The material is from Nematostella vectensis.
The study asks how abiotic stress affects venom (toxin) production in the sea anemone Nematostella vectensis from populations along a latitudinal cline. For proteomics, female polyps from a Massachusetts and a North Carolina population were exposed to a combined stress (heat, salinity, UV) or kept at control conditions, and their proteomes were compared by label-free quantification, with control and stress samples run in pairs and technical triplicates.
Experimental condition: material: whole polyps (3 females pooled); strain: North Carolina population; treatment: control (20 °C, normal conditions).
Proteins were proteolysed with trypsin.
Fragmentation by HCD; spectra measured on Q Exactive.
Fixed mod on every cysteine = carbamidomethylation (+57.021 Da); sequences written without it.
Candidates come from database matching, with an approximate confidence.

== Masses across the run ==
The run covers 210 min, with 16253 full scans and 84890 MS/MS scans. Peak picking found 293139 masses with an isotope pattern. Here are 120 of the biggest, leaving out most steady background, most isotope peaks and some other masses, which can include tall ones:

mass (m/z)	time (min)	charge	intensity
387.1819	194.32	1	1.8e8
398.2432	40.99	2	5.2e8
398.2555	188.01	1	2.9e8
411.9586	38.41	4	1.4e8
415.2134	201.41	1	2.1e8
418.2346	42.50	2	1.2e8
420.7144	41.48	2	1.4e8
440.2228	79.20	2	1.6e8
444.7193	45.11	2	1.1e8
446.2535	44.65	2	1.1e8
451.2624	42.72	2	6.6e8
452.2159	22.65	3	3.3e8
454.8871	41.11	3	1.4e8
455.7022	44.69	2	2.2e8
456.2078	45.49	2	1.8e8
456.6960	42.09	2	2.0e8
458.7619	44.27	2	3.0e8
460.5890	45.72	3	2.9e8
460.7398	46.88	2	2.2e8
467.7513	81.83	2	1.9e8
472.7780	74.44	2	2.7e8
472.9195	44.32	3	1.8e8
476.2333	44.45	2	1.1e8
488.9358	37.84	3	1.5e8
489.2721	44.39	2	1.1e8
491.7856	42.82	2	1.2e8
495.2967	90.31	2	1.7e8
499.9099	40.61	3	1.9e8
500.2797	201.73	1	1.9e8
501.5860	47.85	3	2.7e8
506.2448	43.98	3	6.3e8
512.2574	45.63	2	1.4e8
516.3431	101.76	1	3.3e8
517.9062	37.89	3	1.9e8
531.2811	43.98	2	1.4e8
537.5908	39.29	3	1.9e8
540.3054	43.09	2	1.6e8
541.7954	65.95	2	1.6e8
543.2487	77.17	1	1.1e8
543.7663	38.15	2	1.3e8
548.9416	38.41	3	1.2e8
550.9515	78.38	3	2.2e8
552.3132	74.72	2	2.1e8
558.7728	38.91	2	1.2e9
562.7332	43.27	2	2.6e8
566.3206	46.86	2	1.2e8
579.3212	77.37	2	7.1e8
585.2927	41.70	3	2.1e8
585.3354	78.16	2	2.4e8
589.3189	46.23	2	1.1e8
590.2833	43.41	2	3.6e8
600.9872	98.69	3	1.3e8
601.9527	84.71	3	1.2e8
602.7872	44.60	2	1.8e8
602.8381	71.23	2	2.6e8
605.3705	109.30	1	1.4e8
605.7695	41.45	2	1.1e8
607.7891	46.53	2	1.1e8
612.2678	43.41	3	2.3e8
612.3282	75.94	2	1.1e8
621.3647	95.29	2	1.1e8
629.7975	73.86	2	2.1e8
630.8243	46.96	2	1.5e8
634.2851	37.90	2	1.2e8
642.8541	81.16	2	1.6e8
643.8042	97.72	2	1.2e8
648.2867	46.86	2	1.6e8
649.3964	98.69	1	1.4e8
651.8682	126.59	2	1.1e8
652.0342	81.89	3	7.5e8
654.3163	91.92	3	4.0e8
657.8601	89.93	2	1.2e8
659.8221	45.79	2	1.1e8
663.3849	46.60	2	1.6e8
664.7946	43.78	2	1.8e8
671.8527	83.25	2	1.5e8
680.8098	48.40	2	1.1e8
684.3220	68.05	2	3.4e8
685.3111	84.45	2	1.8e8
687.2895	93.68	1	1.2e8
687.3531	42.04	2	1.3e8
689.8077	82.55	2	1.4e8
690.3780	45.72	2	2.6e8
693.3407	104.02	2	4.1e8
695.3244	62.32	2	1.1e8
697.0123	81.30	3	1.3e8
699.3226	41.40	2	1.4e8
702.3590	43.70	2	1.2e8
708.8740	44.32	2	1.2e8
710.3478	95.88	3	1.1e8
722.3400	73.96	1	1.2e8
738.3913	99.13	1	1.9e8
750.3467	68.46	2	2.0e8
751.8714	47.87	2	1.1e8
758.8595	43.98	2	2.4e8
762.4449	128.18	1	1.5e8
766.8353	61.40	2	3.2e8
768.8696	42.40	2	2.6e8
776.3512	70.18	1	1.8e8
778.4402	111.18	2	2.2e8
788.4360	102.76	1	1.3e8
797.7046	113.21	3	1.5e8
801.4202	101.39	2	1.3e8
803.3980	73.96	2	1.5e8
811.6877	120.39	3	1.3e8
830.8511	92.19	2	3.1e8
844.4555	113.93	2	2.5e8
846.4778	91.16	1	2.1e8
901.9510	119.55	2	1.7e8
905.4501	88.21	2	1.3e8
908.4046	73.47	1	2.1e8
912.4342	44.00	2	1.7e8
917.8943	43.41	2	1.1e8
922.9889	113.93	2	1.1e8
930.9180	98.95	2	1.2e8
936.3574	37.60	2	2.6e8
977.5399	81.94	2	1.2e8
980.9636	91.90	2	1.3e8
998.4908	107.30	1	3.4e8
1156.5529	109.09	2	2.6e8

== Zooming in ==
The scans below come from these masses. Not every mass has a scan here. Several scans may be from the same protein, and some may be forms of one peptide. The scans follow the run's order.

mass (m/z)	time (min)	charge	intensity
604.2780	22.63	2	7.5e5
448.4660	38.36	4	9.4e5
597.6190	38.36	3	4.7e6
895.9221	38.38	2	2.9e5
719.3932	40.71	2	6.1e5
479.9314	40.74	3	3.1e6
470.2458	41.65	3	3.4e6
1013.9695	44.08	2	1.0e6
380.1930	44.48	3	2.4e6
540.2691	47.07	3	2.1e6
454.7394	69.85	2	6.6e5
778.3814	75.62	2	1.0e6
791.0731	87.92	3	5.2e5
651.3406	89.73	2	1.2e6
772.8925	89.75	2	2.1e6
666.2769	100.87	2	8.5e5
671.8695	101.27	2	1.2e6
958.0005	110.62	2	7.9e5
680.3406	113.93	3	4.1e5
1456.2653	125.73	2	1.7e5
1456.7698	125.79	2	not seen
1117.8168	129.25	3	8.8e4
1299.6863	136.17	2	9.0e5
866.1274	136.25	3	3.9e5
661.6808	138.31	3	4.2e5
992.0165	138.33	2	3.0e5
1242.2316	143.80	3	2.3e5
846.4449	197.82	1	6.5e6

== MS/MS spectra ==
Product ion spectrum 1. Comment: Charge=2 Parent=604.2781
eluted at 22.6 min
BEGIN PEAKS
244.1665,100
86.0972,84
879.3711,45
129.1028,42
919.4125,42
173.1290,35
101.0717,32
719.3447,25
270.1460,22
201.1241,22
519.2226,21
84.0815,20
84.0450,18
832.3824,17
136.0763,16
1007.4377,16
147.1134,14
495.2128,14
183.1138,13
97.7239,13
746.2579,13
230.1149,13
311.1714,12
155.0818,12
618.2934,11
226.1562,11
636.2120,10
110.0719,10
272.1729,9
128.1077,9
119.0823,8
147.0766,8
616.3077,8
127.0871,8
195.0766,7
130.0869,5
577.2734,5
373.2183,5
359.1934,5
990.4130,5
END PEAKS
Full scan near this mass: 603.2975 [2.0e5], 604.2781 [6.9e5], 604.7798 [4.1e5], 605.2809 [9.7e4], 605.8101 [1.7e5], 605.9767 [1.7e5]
Peptide call: VTQCTVCDPK, probability 99%
Source protein: Purine nucleoside phosphorylase (NEMVEDRAFT_v1g120633, A7SJJ1)
What each peak is: 84.0450 is immonium Q-NH3, 84.0815 is immonium K-NH3, 101.0717 is immonium Q, 129.1028 is y1-H2O, 130.0869 is y1-NH3, 147.1134 is y1, 173.1290 is a2, 183.1138 is b2-H2O, 201.1241 is b2, 226.1562 is y2-H2O, 230.1149 is int. TQ, 244.1665 is y2, 311.1714 is b3-H2O, 359.1934 is y3, 495.2128 is y8-H2O²⁺, 519.2226 is y4, 618.2934 is y5, 719.3447 is y6, 879.3711 is y7, 990.4130 is y8-NH3, 1007.4377 is y8

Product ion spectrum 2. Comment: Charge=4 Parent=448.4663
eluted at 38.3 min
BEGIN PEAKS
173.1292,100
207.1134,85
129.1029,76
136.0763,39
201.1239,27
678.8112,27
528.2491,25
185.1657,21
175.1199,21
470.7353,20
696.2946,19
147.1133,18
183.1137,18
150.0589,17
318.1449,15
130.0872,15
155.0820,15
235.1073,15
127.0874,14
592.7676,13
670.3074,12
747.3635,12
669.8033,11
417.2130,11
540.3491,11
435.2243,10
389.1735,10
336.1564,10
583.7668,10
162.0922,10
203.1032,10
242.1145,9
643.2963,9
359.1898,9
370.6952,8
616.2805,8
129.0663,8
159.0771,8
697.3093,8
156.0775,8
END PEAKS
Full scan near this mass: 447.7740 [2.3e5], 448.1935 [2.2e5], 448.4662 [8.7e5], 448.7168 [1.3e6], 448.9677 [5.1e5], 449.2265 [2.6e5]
Peptide call: SFTVATEDAENHRGEK, probability 99%
Source protein: UDP-N-acetylglucosamine diphosphorylase (NEMVEDRAFT_v1g85624, A7RL26)
What each peak is: 129.1029 is y1-H2O, 130.0872 is y1-NH3, 147.1133 is y1, 207.1134 is a2, 235.1073 is b2, 318.1449 is b3-H2O, 336.1564 is b3, 370.6952 is y6²⁺, 417.2130 is b4-H2O, 435.2243 is b4, 470.7353 is y8²⁺, 528.2491 is y9²⁺, 583.7668 is y10-H2O²⁺, 592.7676 is y10²⁺, 643.2963 is y11²⁺, 669.8033 is y12-H2O²⁺, 670.3074 is y12-NH3²⁺, 678.8112 is y12²⁺

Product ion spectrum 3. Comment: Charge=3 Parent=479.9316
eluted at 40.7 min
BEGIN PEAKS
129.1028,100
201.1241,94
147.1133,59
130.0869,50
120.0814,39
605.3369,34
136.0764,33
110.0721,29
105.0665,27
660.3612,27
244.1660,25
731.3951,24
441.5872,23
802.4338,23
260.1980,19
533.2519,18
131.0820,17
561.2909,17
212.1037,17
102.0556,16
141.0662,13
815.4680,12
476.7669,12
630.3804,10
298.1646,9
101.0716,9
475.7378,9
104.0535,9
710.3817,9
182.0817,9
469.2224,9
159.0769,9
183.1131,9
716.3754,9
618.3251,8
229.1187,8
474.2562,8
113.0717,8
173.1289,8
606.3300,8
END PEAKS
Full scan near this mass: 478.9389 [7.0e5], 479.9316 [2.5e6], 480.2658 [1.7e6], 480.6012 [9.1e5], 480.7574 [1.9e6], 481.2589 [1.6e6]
Peptide call: DLKEHGQEQLLK, probability 99%
Source protein: UDP-N-acetylglucosamine diphosphorylase (NEMVEDRAFT_v1g85624, A7RL26)
What each peak is: 101.0716 is immonium Q, 102.0556 is immonium E, 110.0721 is immonium H, 129.1028 is y1-H2O, 130.0869 is y1-NH3, 147.1133 is y1, 201.1241 is a2, 229.1187 is b2, 260.1980 is y2, 441.5872 is y11³⁺, 469.2224 is b8²⁺, 474.2562 is prec-NH3³⁺, 476.7669 is y8²⁺, 533.2519 is b9²⁺, 605.3369 is y10²⁺, 630.3804 is y5, 815.4680 is y7

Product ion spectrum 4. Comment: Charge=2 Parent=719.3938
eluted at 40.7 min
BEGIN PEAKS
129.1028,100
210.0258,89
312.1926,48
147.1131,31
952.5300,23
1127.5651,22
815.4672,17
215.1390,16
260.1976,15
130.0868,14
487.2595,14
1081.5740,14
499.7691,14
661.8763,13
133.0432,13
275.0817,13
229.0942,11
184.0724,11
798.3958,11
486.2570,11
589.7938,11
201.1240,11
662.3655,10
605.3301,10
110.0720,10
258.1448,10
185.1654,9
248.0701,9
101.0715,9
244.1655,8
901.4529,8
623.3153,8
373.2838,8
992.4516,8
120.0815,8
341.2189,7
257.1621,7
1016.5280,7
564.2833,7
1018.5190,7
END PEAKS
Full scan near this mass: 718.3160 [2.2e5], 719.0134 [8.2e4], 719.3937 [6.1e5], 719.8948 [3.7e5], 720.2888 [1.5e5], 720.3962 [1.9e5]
The same neutral mass as scan 3, in a different charge state and at about the same time. The peaks in common include that scan's y1, y2, y7 and y10²⁺.
Peptide call: DLKEHGQEQLLK, probability 99%
Source protein: UDP-N-acetylglucosamine diphosphorylase (NEMVEDRAFT_v1g85624, A7RL26)
What each peak is: 101.0715 is immonium Q, 110.0720 is immonium H, 129.1028 is y1-H2O, 130.0868 is y1-NH3, 147.1131 is y1, 201.1240 is a2, 260.1976 is y2, 373.2838 is y3, 486.2570 is b4, 589.7938 is b10²⁺, 605.3301 is y10²⁺, 623.3153 is b5, 661.8763 is y11²⁺, 815.4672 is y7, 952.5300 is y8, 1081.5740 is y9

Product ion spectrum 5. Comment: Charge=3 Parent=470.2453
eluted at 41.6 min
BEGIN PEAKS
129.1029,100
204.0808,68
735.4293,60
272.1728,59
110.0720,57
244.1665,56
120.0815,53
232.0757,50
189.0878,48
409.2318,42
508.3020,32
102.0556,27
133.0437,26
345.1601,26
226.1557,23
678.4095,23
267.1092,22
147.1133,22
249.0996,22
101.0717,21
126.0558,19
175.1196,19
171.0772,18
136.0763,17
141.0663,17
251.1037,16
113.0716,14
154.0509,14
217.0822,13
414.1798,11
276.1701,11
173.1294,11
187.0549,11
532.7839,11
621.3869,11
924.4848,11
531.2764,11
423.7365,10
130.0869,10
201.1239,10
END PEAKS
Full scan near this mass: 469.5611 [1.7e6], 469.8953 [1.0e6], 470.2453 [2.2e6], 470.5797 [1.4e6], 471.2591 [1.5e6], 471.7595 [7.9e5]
Peptide call: CALSNQGGLVHPR, probability 99%
Source protein: Eukaryotic translation initiation factor 6 (EIF6, A7RHF7)
What each peak is: 101.0717 is immonium Q, 110.0720 is immonium H, 133.0437 is a1, 173.1294 is int. LS-CO, 175.1196 is y1, 201.1239 is int. LS, 204.0808 is a2, 232.0757 is b2, 272.1728 is y2, 345.1601 is b3, 409.2318 is y3, 414.1798 is b4-H2O, 423.7365 is y8-NH3²⁺, 508.3020 is y4, 532.7839 is y10²⁺, 621.3869 is y5, 678.4095 is y6, 735.4293 is y7

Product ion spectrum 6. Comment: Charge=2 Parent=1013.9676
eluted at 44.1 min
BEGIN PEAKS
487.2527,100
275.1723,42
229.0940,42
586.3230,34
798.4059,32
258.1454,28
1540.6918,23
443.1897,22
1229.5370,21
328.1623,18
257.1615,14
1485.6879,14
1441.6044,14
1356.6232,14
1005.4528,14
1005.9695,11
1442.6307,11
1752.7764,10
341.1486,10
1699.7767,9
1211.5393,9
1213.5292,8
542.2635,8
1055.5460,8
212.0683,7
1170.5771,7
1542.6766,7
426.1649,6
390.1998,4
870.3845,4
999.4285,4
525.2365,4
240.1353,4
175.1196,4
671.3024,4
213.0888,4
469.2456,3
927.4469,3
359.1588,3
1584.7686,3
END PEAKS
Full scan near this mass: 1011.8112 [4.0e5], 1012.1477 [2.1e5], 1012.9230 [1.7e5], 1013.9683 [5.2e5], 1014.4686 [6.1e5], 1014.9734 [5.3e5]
Peptide call: unassigned

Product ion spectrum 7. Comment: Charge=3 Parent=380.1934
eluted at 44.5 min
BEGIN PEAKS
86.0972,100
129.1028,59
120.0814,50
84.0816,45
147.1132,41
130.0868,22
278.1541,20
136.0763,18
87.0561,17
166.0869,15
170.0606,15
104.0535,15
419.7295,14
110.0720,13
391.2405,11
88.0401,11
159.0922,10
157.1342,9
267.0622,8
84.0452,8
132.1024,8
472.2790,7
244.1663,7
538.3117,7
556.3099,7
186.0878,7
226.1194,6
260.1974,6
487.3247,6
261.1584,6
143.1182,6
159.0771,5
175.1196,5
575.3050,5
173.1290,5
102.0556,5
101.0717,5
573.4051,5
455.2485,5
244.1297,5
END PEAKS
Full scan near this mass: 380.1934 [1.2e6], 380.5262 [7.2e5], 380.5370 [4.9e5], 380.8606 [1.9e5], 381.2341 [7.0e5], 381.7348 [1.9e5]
Peptide call: no confident match

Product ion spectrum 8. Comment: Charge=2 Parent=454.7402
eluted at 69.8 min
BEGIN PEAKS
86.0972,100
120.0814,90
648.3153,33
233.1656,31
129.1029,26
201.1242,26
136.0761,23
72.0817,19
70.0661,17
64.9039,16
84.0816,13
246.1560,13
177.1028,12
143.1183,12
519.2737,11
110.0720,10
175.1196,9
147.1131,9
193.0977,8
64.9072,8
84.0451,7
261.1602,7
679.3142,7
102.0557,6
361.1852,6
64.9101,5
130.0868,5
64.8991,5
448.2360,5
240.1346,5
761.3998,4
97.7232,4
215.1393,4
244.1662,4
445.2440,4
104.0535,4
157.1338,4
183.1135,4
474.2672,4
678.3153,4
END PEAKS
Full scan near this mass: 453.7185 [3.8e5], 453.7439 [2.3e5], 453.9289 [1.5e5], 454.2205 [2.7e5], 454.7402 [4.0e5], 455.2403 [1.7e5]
Peptide call: FLEAICR, probability 85%
Source protein: UDP-N-acetylglucosamine diphosphorylase (NEMVEDRAFT_v1g85624, A7RL26)
What each peak is: 84.0451 is immonium E-H2O, 86.0972 is immonium L/I, 102.0557 is immonium E, 120.0814 is immonium F, 175.1196 is y1, 233.1656 is a2, 261.1602 is b2, 448.2360 is y3, 519.2737 is y4, 648.3153 is y5, 761.3998 is y6

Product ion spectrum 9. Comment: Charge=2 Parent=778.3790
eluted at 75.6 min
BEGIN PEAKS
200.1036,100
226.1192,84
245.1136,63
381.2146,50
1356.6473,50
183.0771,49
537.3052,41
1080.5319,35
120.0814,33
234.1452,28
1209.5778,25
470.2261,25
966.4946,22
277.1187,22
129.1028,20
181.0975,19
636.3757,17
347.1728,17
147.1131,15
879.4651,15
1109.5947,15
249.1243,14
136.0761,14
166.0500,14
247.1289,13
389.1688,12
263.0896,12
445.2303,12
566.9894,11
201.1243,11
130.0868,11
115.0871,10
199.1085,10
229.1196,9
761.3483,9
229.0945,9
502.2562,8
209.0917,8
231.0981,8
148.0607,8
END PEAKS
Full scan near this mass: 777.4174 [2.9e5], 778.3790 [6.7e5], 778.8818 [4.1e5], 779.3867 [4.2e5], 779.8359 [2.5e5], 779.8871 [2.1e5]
Peptide call: AQFENSNEVGVFSK, probability 99%
Source protein: Eukaryotic translation initiation factor 6 (EIF6, A7RHF7)
What each peak is: 120.0814 is immonium F, 129.1028 is y1-H2O, 130.0868 is y1-NH3, 147.1131 is y1, 183.0771 is b2-NH3, 200.1036 is b2, 201.1243 is int. EV-CO, 229.1196 is int. EV, 234.1452 is y2, 249.1243 is int. FE-CO, 277.1187 is int. FE, 347.1728 is b3, 381.2146 is y3, 537.3052 is y5, 636.3757 is y6, 879.4651 is y8, 966.4946 is y9, 1080.5319 is y10, 1209.5778 is y11, 1356.6473 is y12

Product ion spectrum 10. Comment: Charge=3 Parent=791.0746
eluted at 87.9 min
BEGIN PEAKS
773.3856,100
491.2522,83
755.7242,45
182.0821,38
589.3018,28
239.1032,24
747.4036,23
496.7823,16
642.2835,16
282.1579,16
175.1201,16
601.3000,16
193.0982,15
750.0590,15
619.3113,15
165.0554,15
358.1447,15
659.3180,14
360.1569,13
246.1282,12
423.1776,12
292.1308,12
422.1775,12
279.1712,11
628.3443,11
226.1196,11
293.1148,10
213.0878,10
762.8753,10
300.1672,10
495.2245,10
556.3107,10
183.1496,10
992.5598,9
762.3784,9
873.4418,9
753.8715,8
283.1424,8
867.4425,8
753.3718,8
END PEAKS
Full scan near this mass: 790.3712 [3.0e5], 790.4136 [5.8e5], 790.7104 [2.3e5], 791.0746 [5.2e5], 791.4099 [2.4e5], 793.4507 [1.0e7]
Peptide call: DADGKLTFRAGNIAN[+0.9840]HFFTFK, probability 15%; DADGKLTFRAGN[+0.9840]IANHFFTFK, probability 10%
Source protein: UDP-N-acetylglucosamine diphosphorylase (NEMVEDRAFT_v1g85624, A7RL26), if the peptide is right
What each peak is (top candidate): 753.3718 is y13-H2O²⁺, 753.8715 is y13-NH3²⁺, 762.3784 is y13²⁺, 762.8753 is y13²⁺ 13C, 773.3856 is b15²⁺

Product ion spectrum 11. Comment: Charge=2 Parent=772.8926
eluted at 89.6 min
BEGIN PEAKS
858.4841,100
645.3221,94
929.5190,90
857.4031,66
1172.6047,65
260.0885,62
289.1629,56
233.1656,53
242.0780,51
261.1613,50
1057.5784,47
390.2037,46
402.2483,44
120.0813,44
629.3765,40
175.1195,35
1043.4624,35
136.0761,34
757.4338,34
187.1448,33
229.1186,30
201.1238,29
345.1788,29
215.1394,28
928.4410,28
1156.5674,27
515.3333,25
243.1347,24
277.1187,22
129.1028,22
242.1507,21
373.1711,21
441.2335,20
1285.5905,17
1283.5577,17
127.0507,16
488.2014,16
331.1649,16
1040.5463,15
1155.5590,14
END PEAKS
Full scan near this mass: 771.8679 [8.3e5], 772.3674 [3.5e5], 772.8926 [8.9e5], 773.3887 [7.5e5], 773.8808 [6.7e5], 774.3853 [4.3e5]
Peptide call: unknown

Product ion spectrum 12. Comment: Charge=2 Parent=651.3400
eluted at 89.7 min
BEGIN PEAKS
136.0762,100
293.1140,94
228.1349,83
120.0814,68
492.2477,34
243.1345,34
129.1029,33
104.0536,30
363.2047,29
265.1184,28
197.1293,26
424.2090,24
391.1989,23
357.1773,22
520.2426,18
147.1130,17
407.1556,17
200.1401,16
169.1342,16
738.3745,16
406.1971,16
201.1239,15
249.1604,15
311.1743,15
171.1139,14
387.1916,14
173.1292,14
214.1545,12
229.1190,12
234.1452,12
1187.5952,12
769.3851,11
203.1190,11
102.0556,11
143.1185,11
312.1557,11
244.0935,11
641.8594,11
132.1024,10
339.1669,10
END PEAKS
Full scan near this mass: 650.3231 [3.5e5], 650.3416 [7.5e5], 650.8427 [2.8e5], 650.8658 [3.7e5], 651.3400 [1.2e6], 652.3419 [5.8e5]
Peptide call: none found

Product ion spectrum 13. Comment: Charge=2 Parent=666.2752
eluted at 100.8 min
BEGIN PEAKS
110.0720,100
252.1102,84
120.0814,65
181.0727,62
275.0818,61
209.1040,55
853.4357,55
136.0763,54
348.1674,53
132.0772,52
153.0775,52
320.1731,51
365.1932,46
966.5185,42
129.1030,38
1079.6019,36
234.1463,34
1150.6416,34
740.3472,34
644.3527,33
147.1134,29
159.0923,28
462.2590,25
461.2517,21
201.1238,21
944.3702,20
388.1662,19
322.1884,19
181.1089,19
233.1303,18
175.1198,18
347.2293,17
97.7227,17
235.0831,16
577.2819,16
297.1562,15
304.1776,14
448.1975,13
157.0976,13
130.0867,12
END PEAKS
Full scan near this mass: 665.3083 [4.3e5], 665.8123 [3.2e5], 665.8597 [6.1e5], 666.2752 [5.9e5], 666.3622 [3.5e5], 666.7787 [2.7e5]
Peptide call: no reliable match

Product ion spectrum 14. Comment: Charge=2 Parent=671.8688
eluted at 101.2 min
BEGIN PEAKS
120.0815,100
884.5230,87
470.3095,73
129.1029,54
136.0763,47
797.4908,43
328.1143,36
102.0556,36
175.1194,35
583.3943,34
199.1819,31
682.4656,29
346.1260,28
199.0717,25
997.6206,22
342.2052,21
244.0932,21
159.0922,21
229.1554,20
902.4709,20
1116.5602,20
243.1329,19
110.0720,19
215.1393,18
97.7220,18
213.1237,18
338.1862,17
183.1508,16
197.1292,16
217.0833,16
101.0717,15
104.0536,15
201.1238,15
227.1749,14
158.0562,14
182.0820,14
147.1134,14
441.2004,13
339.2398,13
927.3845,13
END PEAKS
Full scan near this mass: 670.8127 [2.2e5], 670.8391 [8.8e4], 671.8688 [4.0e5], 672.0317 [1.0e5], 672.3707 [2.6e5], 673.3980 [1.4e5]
Peptide call: ESELSDVIPVVR, probability 99%
Source protein: Eukaryotic translation initiation factor 6 (EIF6, A7RHF7)
What each peak is: 102.0556 is a1, 175.1194 is y1, 197.1292 is int. PV, 199.0717 is b2-H2O, 201.1238 is int. LS, 215.1393 is int. EL-CO, 217.0833 is b2, 243.1329 is int. EL, 328.1143 is b3-H2O, 346.1260 is b3, 441.2004 is b4-H2O, 470.3095 is y4, 583.3943 is y5, 682.4656 is y6, 797.4908 is y7, 884.5230 is y8

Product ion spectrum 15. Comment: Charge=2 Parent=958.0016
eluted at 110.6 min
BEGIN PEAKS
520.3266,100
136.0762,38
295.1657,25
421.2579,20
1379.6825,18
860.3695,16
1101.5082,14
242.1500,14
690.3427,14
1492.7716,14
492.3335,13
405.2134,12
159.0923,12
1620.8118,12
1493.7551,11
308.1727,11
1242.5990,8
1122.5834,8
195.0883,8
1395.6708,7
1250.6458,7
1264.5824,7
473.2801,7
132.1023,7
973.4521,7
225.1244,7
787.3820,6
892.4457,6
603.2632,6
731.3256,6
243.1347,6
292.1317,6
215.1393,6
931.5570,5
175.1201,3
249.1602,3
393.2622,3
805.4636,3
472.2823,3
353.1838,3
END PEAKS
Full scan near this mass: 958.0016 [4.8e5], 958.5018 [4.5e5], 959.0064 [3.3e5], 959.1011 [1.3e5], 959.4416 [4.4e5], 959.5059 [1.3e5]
Peptide call: HGLLVPSTTTDQELQYI, probability 99%
Source protein: Eukaryotic translation initiation factor 6 (EIF6, A7RHF7)
What each peak is: 132.1023 is y1, 136.0762 is immonium Y, 195.0883 is b2, 215.1393 is int. EL-CO, 225.1244 is int. EL-H2O, 242.1500 is int. LQ, 243.1347 is int. EL, 292.1317 is int. QY, 295.1657 is y2, 308.1727 is b3, 393.2622 is a4, 405.2134 is y3-H2O, 421.2579 is b4, 492.3335 is a5, 520.3266 is b5, 603.2632 is int. PSTTTD, 690.3427 is b13²⁺, 805.4636 is b8, 892.4457 is b16²⁺, 1122.5834 is b11, 1250.6458 is b12, 1379.6825 is b13, 1395.6708 is y12, 1492.7716 is b14, 1620.8118 is b15

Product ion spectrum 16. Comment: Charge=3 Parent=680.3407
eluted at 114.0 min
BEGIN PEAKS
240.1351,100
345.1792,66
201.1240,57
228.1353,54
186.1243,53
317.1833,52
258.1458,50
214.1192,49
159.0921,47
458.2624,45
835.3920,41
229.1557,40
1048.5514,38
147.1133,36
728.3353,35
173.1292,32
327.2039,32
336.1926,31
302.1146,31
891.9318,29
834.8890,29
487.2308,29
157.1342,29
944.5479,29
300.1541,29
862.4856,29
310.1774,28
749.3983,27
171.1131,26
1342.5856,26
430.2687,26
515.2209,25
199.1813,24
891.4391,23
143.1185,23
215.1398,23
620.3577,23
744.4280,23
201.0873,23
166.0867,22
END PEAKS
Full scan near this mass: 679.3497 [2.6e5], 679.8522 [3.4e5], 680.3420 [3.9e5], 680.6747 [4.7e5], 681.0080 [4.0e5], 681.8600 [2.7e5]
Peptide call: GSILNVLDMDQDKNWYK, probability 90%
Source protein: SH3 domain-containing protein (NEMVEDRAFT_v1g229989, A7SE08)
What each peak is: 147.1133 is y1, 159.0921 is immonium W, 240.1351 is b3-H2O, 258.1458 is b3, 310.1774 is y2, 327.2039 is int. LNV, 728.3353 is y11²⁺, 834.8890 is y13²⁺, 835.3920 is y13²⁺ 13C, 891.4391 is y14²⁺, 1342.5856 is y10

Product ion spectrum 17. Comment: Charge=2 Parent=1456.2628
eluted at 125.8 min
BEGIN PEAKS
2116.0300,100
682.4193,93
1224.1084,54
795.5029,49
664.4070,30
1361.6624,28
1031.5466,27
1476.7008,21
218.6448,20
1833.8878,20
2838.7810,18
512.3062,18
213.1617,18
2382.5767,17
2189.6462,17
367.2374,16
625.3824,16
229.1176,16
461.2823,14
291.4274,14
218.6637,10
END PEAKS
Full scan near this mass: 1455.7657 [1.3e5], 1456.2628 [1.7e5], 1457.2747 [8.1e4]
Peptide call: IVLEGLGIPSLNIDDGTGDIENVDKTGR as its M+1 isotope, probability 85%
Source protein: Purine nucleoside phosphorylase (NEMVEDRAFT_v1g120633, A7SJJ1)
What each peak is: 213.1617 is b2, 229.1176 is int. ID, 461.2823 is y4, 512.3062 is b5, 625.3824 is b6, 664.4070 is b7-H2O, 682.4193 is b7, 795.5029 is b8, 1031.5466 is y9, 1361.6624 is y13, 1476.7008 is y14, 2116.0300 is y20

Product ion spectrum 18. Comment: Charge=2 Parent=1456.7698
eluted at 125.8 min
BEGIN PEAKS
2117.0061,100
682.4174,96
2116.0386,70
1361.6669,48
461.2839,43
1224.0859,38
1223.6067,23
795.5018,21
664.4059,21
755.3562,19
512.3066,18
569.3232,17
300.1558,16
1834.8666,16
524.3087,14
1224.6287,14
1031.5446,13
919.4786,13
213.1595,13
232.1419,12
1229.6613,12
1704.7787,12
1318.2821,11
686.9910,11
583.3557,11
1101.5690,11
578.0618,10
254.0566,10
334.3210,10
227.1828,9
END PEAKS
Peptide call: IVLEGLGIPSLNIDDGTGDIENVDKTGR as its M+2 isotope, probability 80%; IVLEGLGIPSLN[+0.9840]IDDGTGDIENVDKTGR as its M+1 isotope, probability 5%
Source protein: Purine nucleoside phosphorylase (NEMVEDRAFT_v1g120633, A7SJJ1)
What each peak is (top candidate): 213.1595 is b2, 232.1419 is y2, 300.1558 is int. LEG, 461.2839 is y4, 512.3066 is b5, 664.4059 is b7-H2O, 682.4174 is b7, 795.5018 is b8, 1031.5446 is y9, 1361.6669 is y13, 1704.7787 is y16, 2116.0386 is y20

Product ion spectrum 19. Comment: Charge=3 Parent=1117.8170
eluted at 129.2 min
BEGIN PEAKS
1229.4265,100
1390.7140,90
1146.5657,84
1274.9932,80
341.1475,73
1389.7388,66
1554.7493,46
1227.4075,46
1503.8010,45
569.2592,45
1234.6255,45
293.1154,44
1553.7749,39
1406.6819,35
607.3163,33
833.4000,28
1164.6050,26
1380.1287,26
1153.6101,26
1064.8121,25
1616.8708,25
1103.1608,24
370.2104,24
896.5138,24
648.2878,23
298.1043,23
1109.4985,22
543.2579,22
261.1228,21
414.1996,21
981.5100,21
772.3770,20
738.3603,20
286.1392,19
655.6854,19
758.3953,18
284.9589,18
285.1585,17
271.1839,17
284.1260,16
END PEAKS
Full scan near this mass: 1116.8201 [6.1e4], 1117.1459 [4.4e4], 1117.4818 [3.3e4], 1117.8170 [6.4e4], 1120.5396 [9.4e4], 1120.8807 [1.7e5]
Peptide call: unknown

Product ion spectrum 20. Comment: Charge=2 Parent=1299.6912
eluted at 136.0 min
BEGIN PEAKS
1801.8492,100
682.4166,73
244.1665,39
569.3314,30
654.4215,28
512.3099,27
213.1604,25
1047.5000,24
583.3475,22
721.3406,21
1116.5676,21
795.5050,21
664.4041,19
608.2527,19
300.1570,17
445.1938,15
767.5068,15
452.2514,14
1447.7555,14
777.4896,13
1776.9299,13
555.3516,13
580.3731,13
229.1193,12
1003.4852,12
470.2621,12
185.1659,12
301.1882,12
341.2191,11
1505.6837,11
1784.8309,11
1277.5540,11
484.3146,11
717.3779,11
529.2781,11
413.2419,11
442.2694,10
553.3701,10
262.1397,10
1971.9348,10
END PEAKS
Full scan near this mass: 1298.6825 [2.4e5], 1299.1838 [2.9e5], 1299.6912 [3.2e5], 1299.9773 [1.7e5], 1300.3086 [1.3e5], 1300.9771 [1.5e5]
Peptide call: IVLEGLGIPSLNIDDGTGDIENVDK as its M+2 isotope, probability 90%
Source protein: Purine nucleoside phosphorylase (NEMVEDRAFT_v1g120633, A7SJJ1)
What each peak is: 185.1659 is a2, 213.1604 is b2, 229.1193 is int. ID, 262.1397 is y2, 300.1570 is int. LEG, 341.2191 is int. LNI, 413.2419 is int. LEGL, 484.3146 is a5, 512.3099 is b5, 654.4215 is a7, 664.4041 is b7-H2O, 682.4166 is b7, 717.3779 is y6, 767.5068 is a8, 777.4896 is b8-H2O, 795.5050 is b8, 1047.5000 is y10, 1277.5540 is y12, 1784.8309 is y17-NH3, 1801.8492 is y17

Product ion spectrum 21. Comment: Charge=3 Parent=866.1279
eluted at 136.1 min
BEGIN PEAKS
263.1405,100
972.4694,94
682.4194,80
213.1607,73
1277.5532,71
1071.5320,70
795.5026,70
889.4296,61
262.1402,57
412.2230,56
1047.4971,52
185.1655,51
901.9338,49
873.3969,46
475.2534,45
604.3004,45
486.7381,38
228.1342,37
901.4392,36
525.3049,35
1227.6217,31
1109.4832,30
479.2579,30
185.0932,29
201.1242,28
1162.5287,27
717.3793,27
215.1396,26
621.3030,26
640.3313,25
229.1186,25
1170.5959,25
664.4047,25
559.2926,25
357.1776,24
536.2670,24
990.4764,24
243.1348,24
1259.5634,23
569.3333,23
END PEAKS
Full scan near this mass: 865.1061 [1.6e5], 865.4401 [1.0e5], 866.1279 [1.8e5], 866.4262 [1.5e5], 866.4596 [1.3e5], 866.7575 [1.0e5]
Peptide call: IVLEGLGIPSLNIDDGTGDIENVDK, probability 90%
Source protein: Purine nucleoside phosphorylase (NEMVEDRAFT_v1g120633, A7SJJ1)
What each peak is: 185.0932 is int. PS, 185.1655 is a2, 201.1242 is int. SL, 213.1607 is b2, 215.1396 is int. LE-CO, 228.1342 is int. LN, 229.1186 is int. ID, 243.1348 is int. LE, 262.1402 is y2, 357.1776 is int. IEN, 412.2230 is int. PSLN, 475.2534 is y4, 486.7381 is y9-H2O²⁺, 525.3049 is int. PSLNI, 604.3004 is y5, 640.3313 is int. PSLNID, 664.4047 is b7-H2O, 682.4194 is b7, 717.3793 is y6, 795.5026 is b8, 889.4296 is y8, 901.4392 is y17²⁺, 901.9338 is y17²⁺ 13C, 972.4694 is y9-H2O, 990.4764 is y9, 1047.4971 is y10, 1071.5320 is y21²⁺, 1162.5287 is y11, 1277.5532 is y12

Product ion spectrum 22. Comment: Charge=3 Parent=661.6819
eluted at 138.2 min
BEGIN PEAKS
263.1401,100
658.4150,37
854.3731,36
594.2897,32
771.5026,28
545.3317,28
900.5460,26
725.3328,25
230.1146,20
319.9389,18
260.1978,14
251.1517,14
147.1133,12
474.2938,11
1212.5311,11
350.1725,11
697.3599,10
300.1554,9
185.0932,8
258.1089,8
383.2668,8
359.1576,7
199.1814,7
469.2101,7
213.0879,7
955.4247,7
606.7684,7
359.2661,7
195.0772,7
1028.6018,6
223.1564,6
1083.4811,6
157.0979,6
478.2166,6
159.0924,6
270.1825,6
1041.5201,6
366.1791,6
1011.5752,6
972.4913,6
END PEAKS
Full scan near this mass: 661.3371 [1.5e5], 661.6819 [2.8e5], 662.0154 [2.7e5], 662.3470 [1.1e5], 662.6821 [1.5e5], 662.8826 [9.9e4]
Peptide call: HLDLDMETQEILADVLK, probability 99%
Source protein: Eukaryotic translation initiation factor 6 (EIF6, A7RHF7)
What each peak is: 147.1133 is y1, 223.1564 is a2, 230.1146 is int. TQ, 251.1517 is b2, 258.1089 is int. QE, 260.1978 is y2, 300.1554 is int. LAD, 359.1576 is int. ETQ, 359.2661 is y3, 366.1791 is b3, 469.2101 is b8-H2O²⁺, 474.2938 is y4, 478.2166 is b8²⁺, 545.3317 is y5, 594.2897 is b5, 606.7684 is b10²⁺, 658.4150 is y6, 725.3328 is b6, 771.5026 is y7, 854.3731 is b7, 900.5460 is y8, 955.4247 is b8, 1011.5752 is y9-NH3, 1028.6018 is y9, 1083.4811 is b9, 1212.5311 is b10

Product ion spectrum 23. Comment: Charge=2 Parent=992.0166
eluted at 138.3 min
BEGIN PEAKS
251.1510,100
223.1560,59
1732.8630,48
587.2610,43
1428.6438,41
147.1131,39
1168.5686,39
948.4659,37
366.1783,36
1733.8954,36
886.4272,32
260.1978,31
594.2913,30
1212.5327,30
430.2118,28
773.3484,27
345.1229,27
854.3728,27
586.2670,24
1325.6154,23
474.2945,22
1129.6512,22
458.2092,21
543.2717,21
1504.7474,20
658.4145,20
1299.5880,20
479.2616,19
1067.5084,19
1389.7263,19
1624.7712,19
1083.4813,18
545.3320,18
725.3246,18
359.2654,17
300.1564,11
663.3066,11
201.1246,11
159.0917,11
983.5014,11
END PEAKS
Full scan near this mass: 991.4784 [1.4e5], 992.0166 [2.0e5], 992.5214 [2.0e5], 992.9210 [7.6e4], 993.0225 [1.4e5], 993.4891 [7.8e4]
The same neutral mass as scan 22, at another charge and at about the same time. The peaks in common include scan 22's b9, b10, y1, y2, y3, y4, y5 and y6.
Peptide call: HLDLDMETQEILADVLK, probability 99%
Source protein: Eukaryotic translation initiation factor 6 (EIF6, A7RHF7)
What each peak is: 147.1131 is y1, 223.1560 is a2, 251.1510 is b2, 260.1978 is y2, 300.1564 is int. LAD, 359.2654 is y3, 366.1783 is b3, 474.2945 is y4, 479.2616 is b4, 545.3320 is y5, 594.2913 is b5, 658.4145 is y6, 663.3066 is b11²⁺, 725.3246 is b6, 854.3728 is b7, 983.5014 is prec-NH3²⁺, 1083.4813 is b9, 1129.6512 is y10, 1212.5327 is b10, 1325.6154 is b11, 1389.7263 is y12, 1504.7474 is y13, 1624.7712 is b14, 1732.8630 is y15

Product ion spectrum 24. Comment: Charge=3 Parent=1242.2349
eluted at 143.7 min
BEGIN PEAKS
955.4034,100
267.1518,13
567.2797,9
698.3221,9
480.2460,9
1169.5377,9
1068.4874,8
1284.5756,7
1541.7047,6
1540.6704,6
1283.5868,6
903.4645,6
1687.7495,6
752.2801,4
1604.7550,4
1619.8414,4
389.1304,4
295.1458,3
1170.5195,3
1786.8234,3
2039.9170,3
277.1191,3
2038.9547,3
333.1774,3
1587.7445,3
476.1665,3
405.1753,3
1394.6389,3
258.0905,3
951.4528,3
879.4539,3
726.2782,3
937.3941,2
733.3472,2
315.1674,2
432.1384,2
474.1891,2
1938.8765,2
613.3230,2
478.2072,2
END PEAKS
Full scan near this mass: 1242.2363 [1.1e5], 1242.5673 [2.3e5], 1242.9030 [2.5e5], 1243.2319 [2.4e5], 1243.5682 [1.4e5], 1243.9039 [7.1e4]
Peptide call: FFSDNDYFGLDKENFVVFEQNTIPCMSFEGK, probability 90%
Source protein: UDP-N-acetylglucosamine diphosphorylase (NEMVEDRAFT_v1g85624, A7RL26)
What each peak is: 258.0905 is int. PC, 267.1518 is a2, 277.1191 is int. FE, 295.1458 is b2, 315.1674 is y3-H2O, 333.1774 is y3, 389.1304 is int. PCM, 405.1753 is int. FEQ, 432.1384 is int. SDND, 476.1665 is int. PCMS, 478.2072 is y8²⁺, 480.2460 is y4, 567.2797 is y5, 698.3221 is y6, 726.2782 is b6, 752.2801 is int. PCMSFE, 937.3941 is y8-H2O, 955.4034 is y8, 1068.4874 is y9, 1169.5377 is y10, 1283.5868 is y11, 1540.6704 is y13, 1687.7495 is y14, 1786.8234 is y15, 1938.8765 is b16

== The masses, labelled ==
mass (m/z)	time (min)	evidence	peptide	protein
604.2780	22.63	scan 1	VTQCTVCDPK	Purine nucleoside phosphorylase (A7SJJ1)
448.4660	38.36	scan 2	SFTVATEDAENHRGEK	UDP-N-acetylglucosamine diphosphorylase (A7RL26)
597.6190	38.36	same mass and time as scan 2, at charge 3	SFTVATEDAENHRGEK	UDP-N-acetylglucosamine diphosphorylase (A7RL26)
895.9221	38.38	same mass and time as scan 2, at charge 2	SFTVATEDAENHRGEK	UDP-N-acetylglucosamine diphosphorylase (A7RL26)
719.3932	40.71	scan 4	DLKEHGQEQLLK	UDP-N-acetylglucosamine diphosphorylase (A7RL26)
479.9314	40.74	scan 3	DLKEHGQEQLLK	UDP-N-acetylglucosamine diphosphorylase (A7RL26)
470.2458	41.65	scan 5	CALSNQGGLVHPR	EIF6
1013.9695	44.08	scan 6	not assigned	-
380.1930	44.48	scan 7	not assigned	-
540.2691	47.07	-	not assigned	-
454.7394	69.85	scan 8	FLEAICR	UDP-N-acetylglucosamine diphosphorylase (A7RL26)
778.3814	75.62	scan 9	AQFENSNEVGVFSK	EIF6
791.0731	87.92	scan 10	DADGKLTFRAGNIAN[+0.9840]HFFTFK (only a guess)	UDP-N-acetylglucosamine diphosphorylase (A7RL26), if the peptide is right
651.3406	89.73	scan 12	not assigned	-
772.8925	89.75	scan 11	not assigned	-
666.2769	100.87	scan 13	not assigned	-
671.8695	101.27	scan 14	ESELSDVIPVVR	EIF6
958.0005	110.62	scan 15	HGLLVPSTTTDQELQYI	EIF6
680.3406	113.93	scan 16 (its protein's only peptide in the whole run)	GSILNVLDMDQDKNWYK	SH3 domain-containing protein (A7SE08) (rests on one peptide)
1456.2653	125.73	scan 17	IVLEGLGIPSLNIDDGTGDIENVDKTGR as its M+1 isotope	Purine nucleoside phosphorylase (A7SJJ1)
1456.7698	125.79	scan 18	IVLEGLGIPSLNIDDGTGDIENVDKTGR as its M+2 isotope (uncertain)	Purine nucleoside phosphorylase (A7SJJ1)
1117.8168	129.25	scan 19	not assigned	-
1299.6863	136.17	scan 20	IVLEGLGIPSLNIDDGTGDIENVDK as its M+2 isotope	Purine nucleoside phosphorylase (A7SJJ1)
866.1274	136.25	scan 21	IVLEGLGIPSLNIDDGTGDIENVDK	Purine nucleoside phosphorylase (A7SJJ1)
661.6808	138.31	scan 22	HLDLDMETQEILADVLK	EIF6
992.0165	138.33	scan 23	HLDLDMETQEILADVLK	EIF6
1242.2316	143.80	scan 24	FFSDNDYFGLDKENFVVFEQNTIPCMSFEGK	UDP-N-acetylglucosamine diphosphorylase (A7RL26)
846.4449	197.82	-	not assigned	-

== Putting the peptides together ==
- Scans 1, 17, 18, 20 and 21: 3 peptides of Purine nucleoside phosphorylase (NEMVEDRAFT_v1g120633, A7SJJ1). These scans cover residues 204-241 of its 263 residues.
- Scans 2, 3, 4, 8 and 24: 4 peptides of UDP-N-acetylglucosamine diphosphorylase (NEMVEDRAFT_v1g85624, A7RL26). These scans cover residues 9-20, 48-63, 176-206 and 336-342 of its 483 residues. Scan 10 may belong here too.
- Scans 5, 9, 14, 15, 22 and 23: 5 peptides of Eukaryotic translation initiation factor 6 (EIF6, A7RHF7). These scans cover residues 5-18, 39-50, 68-84, 118-134 and 152-164 of its 236 residues.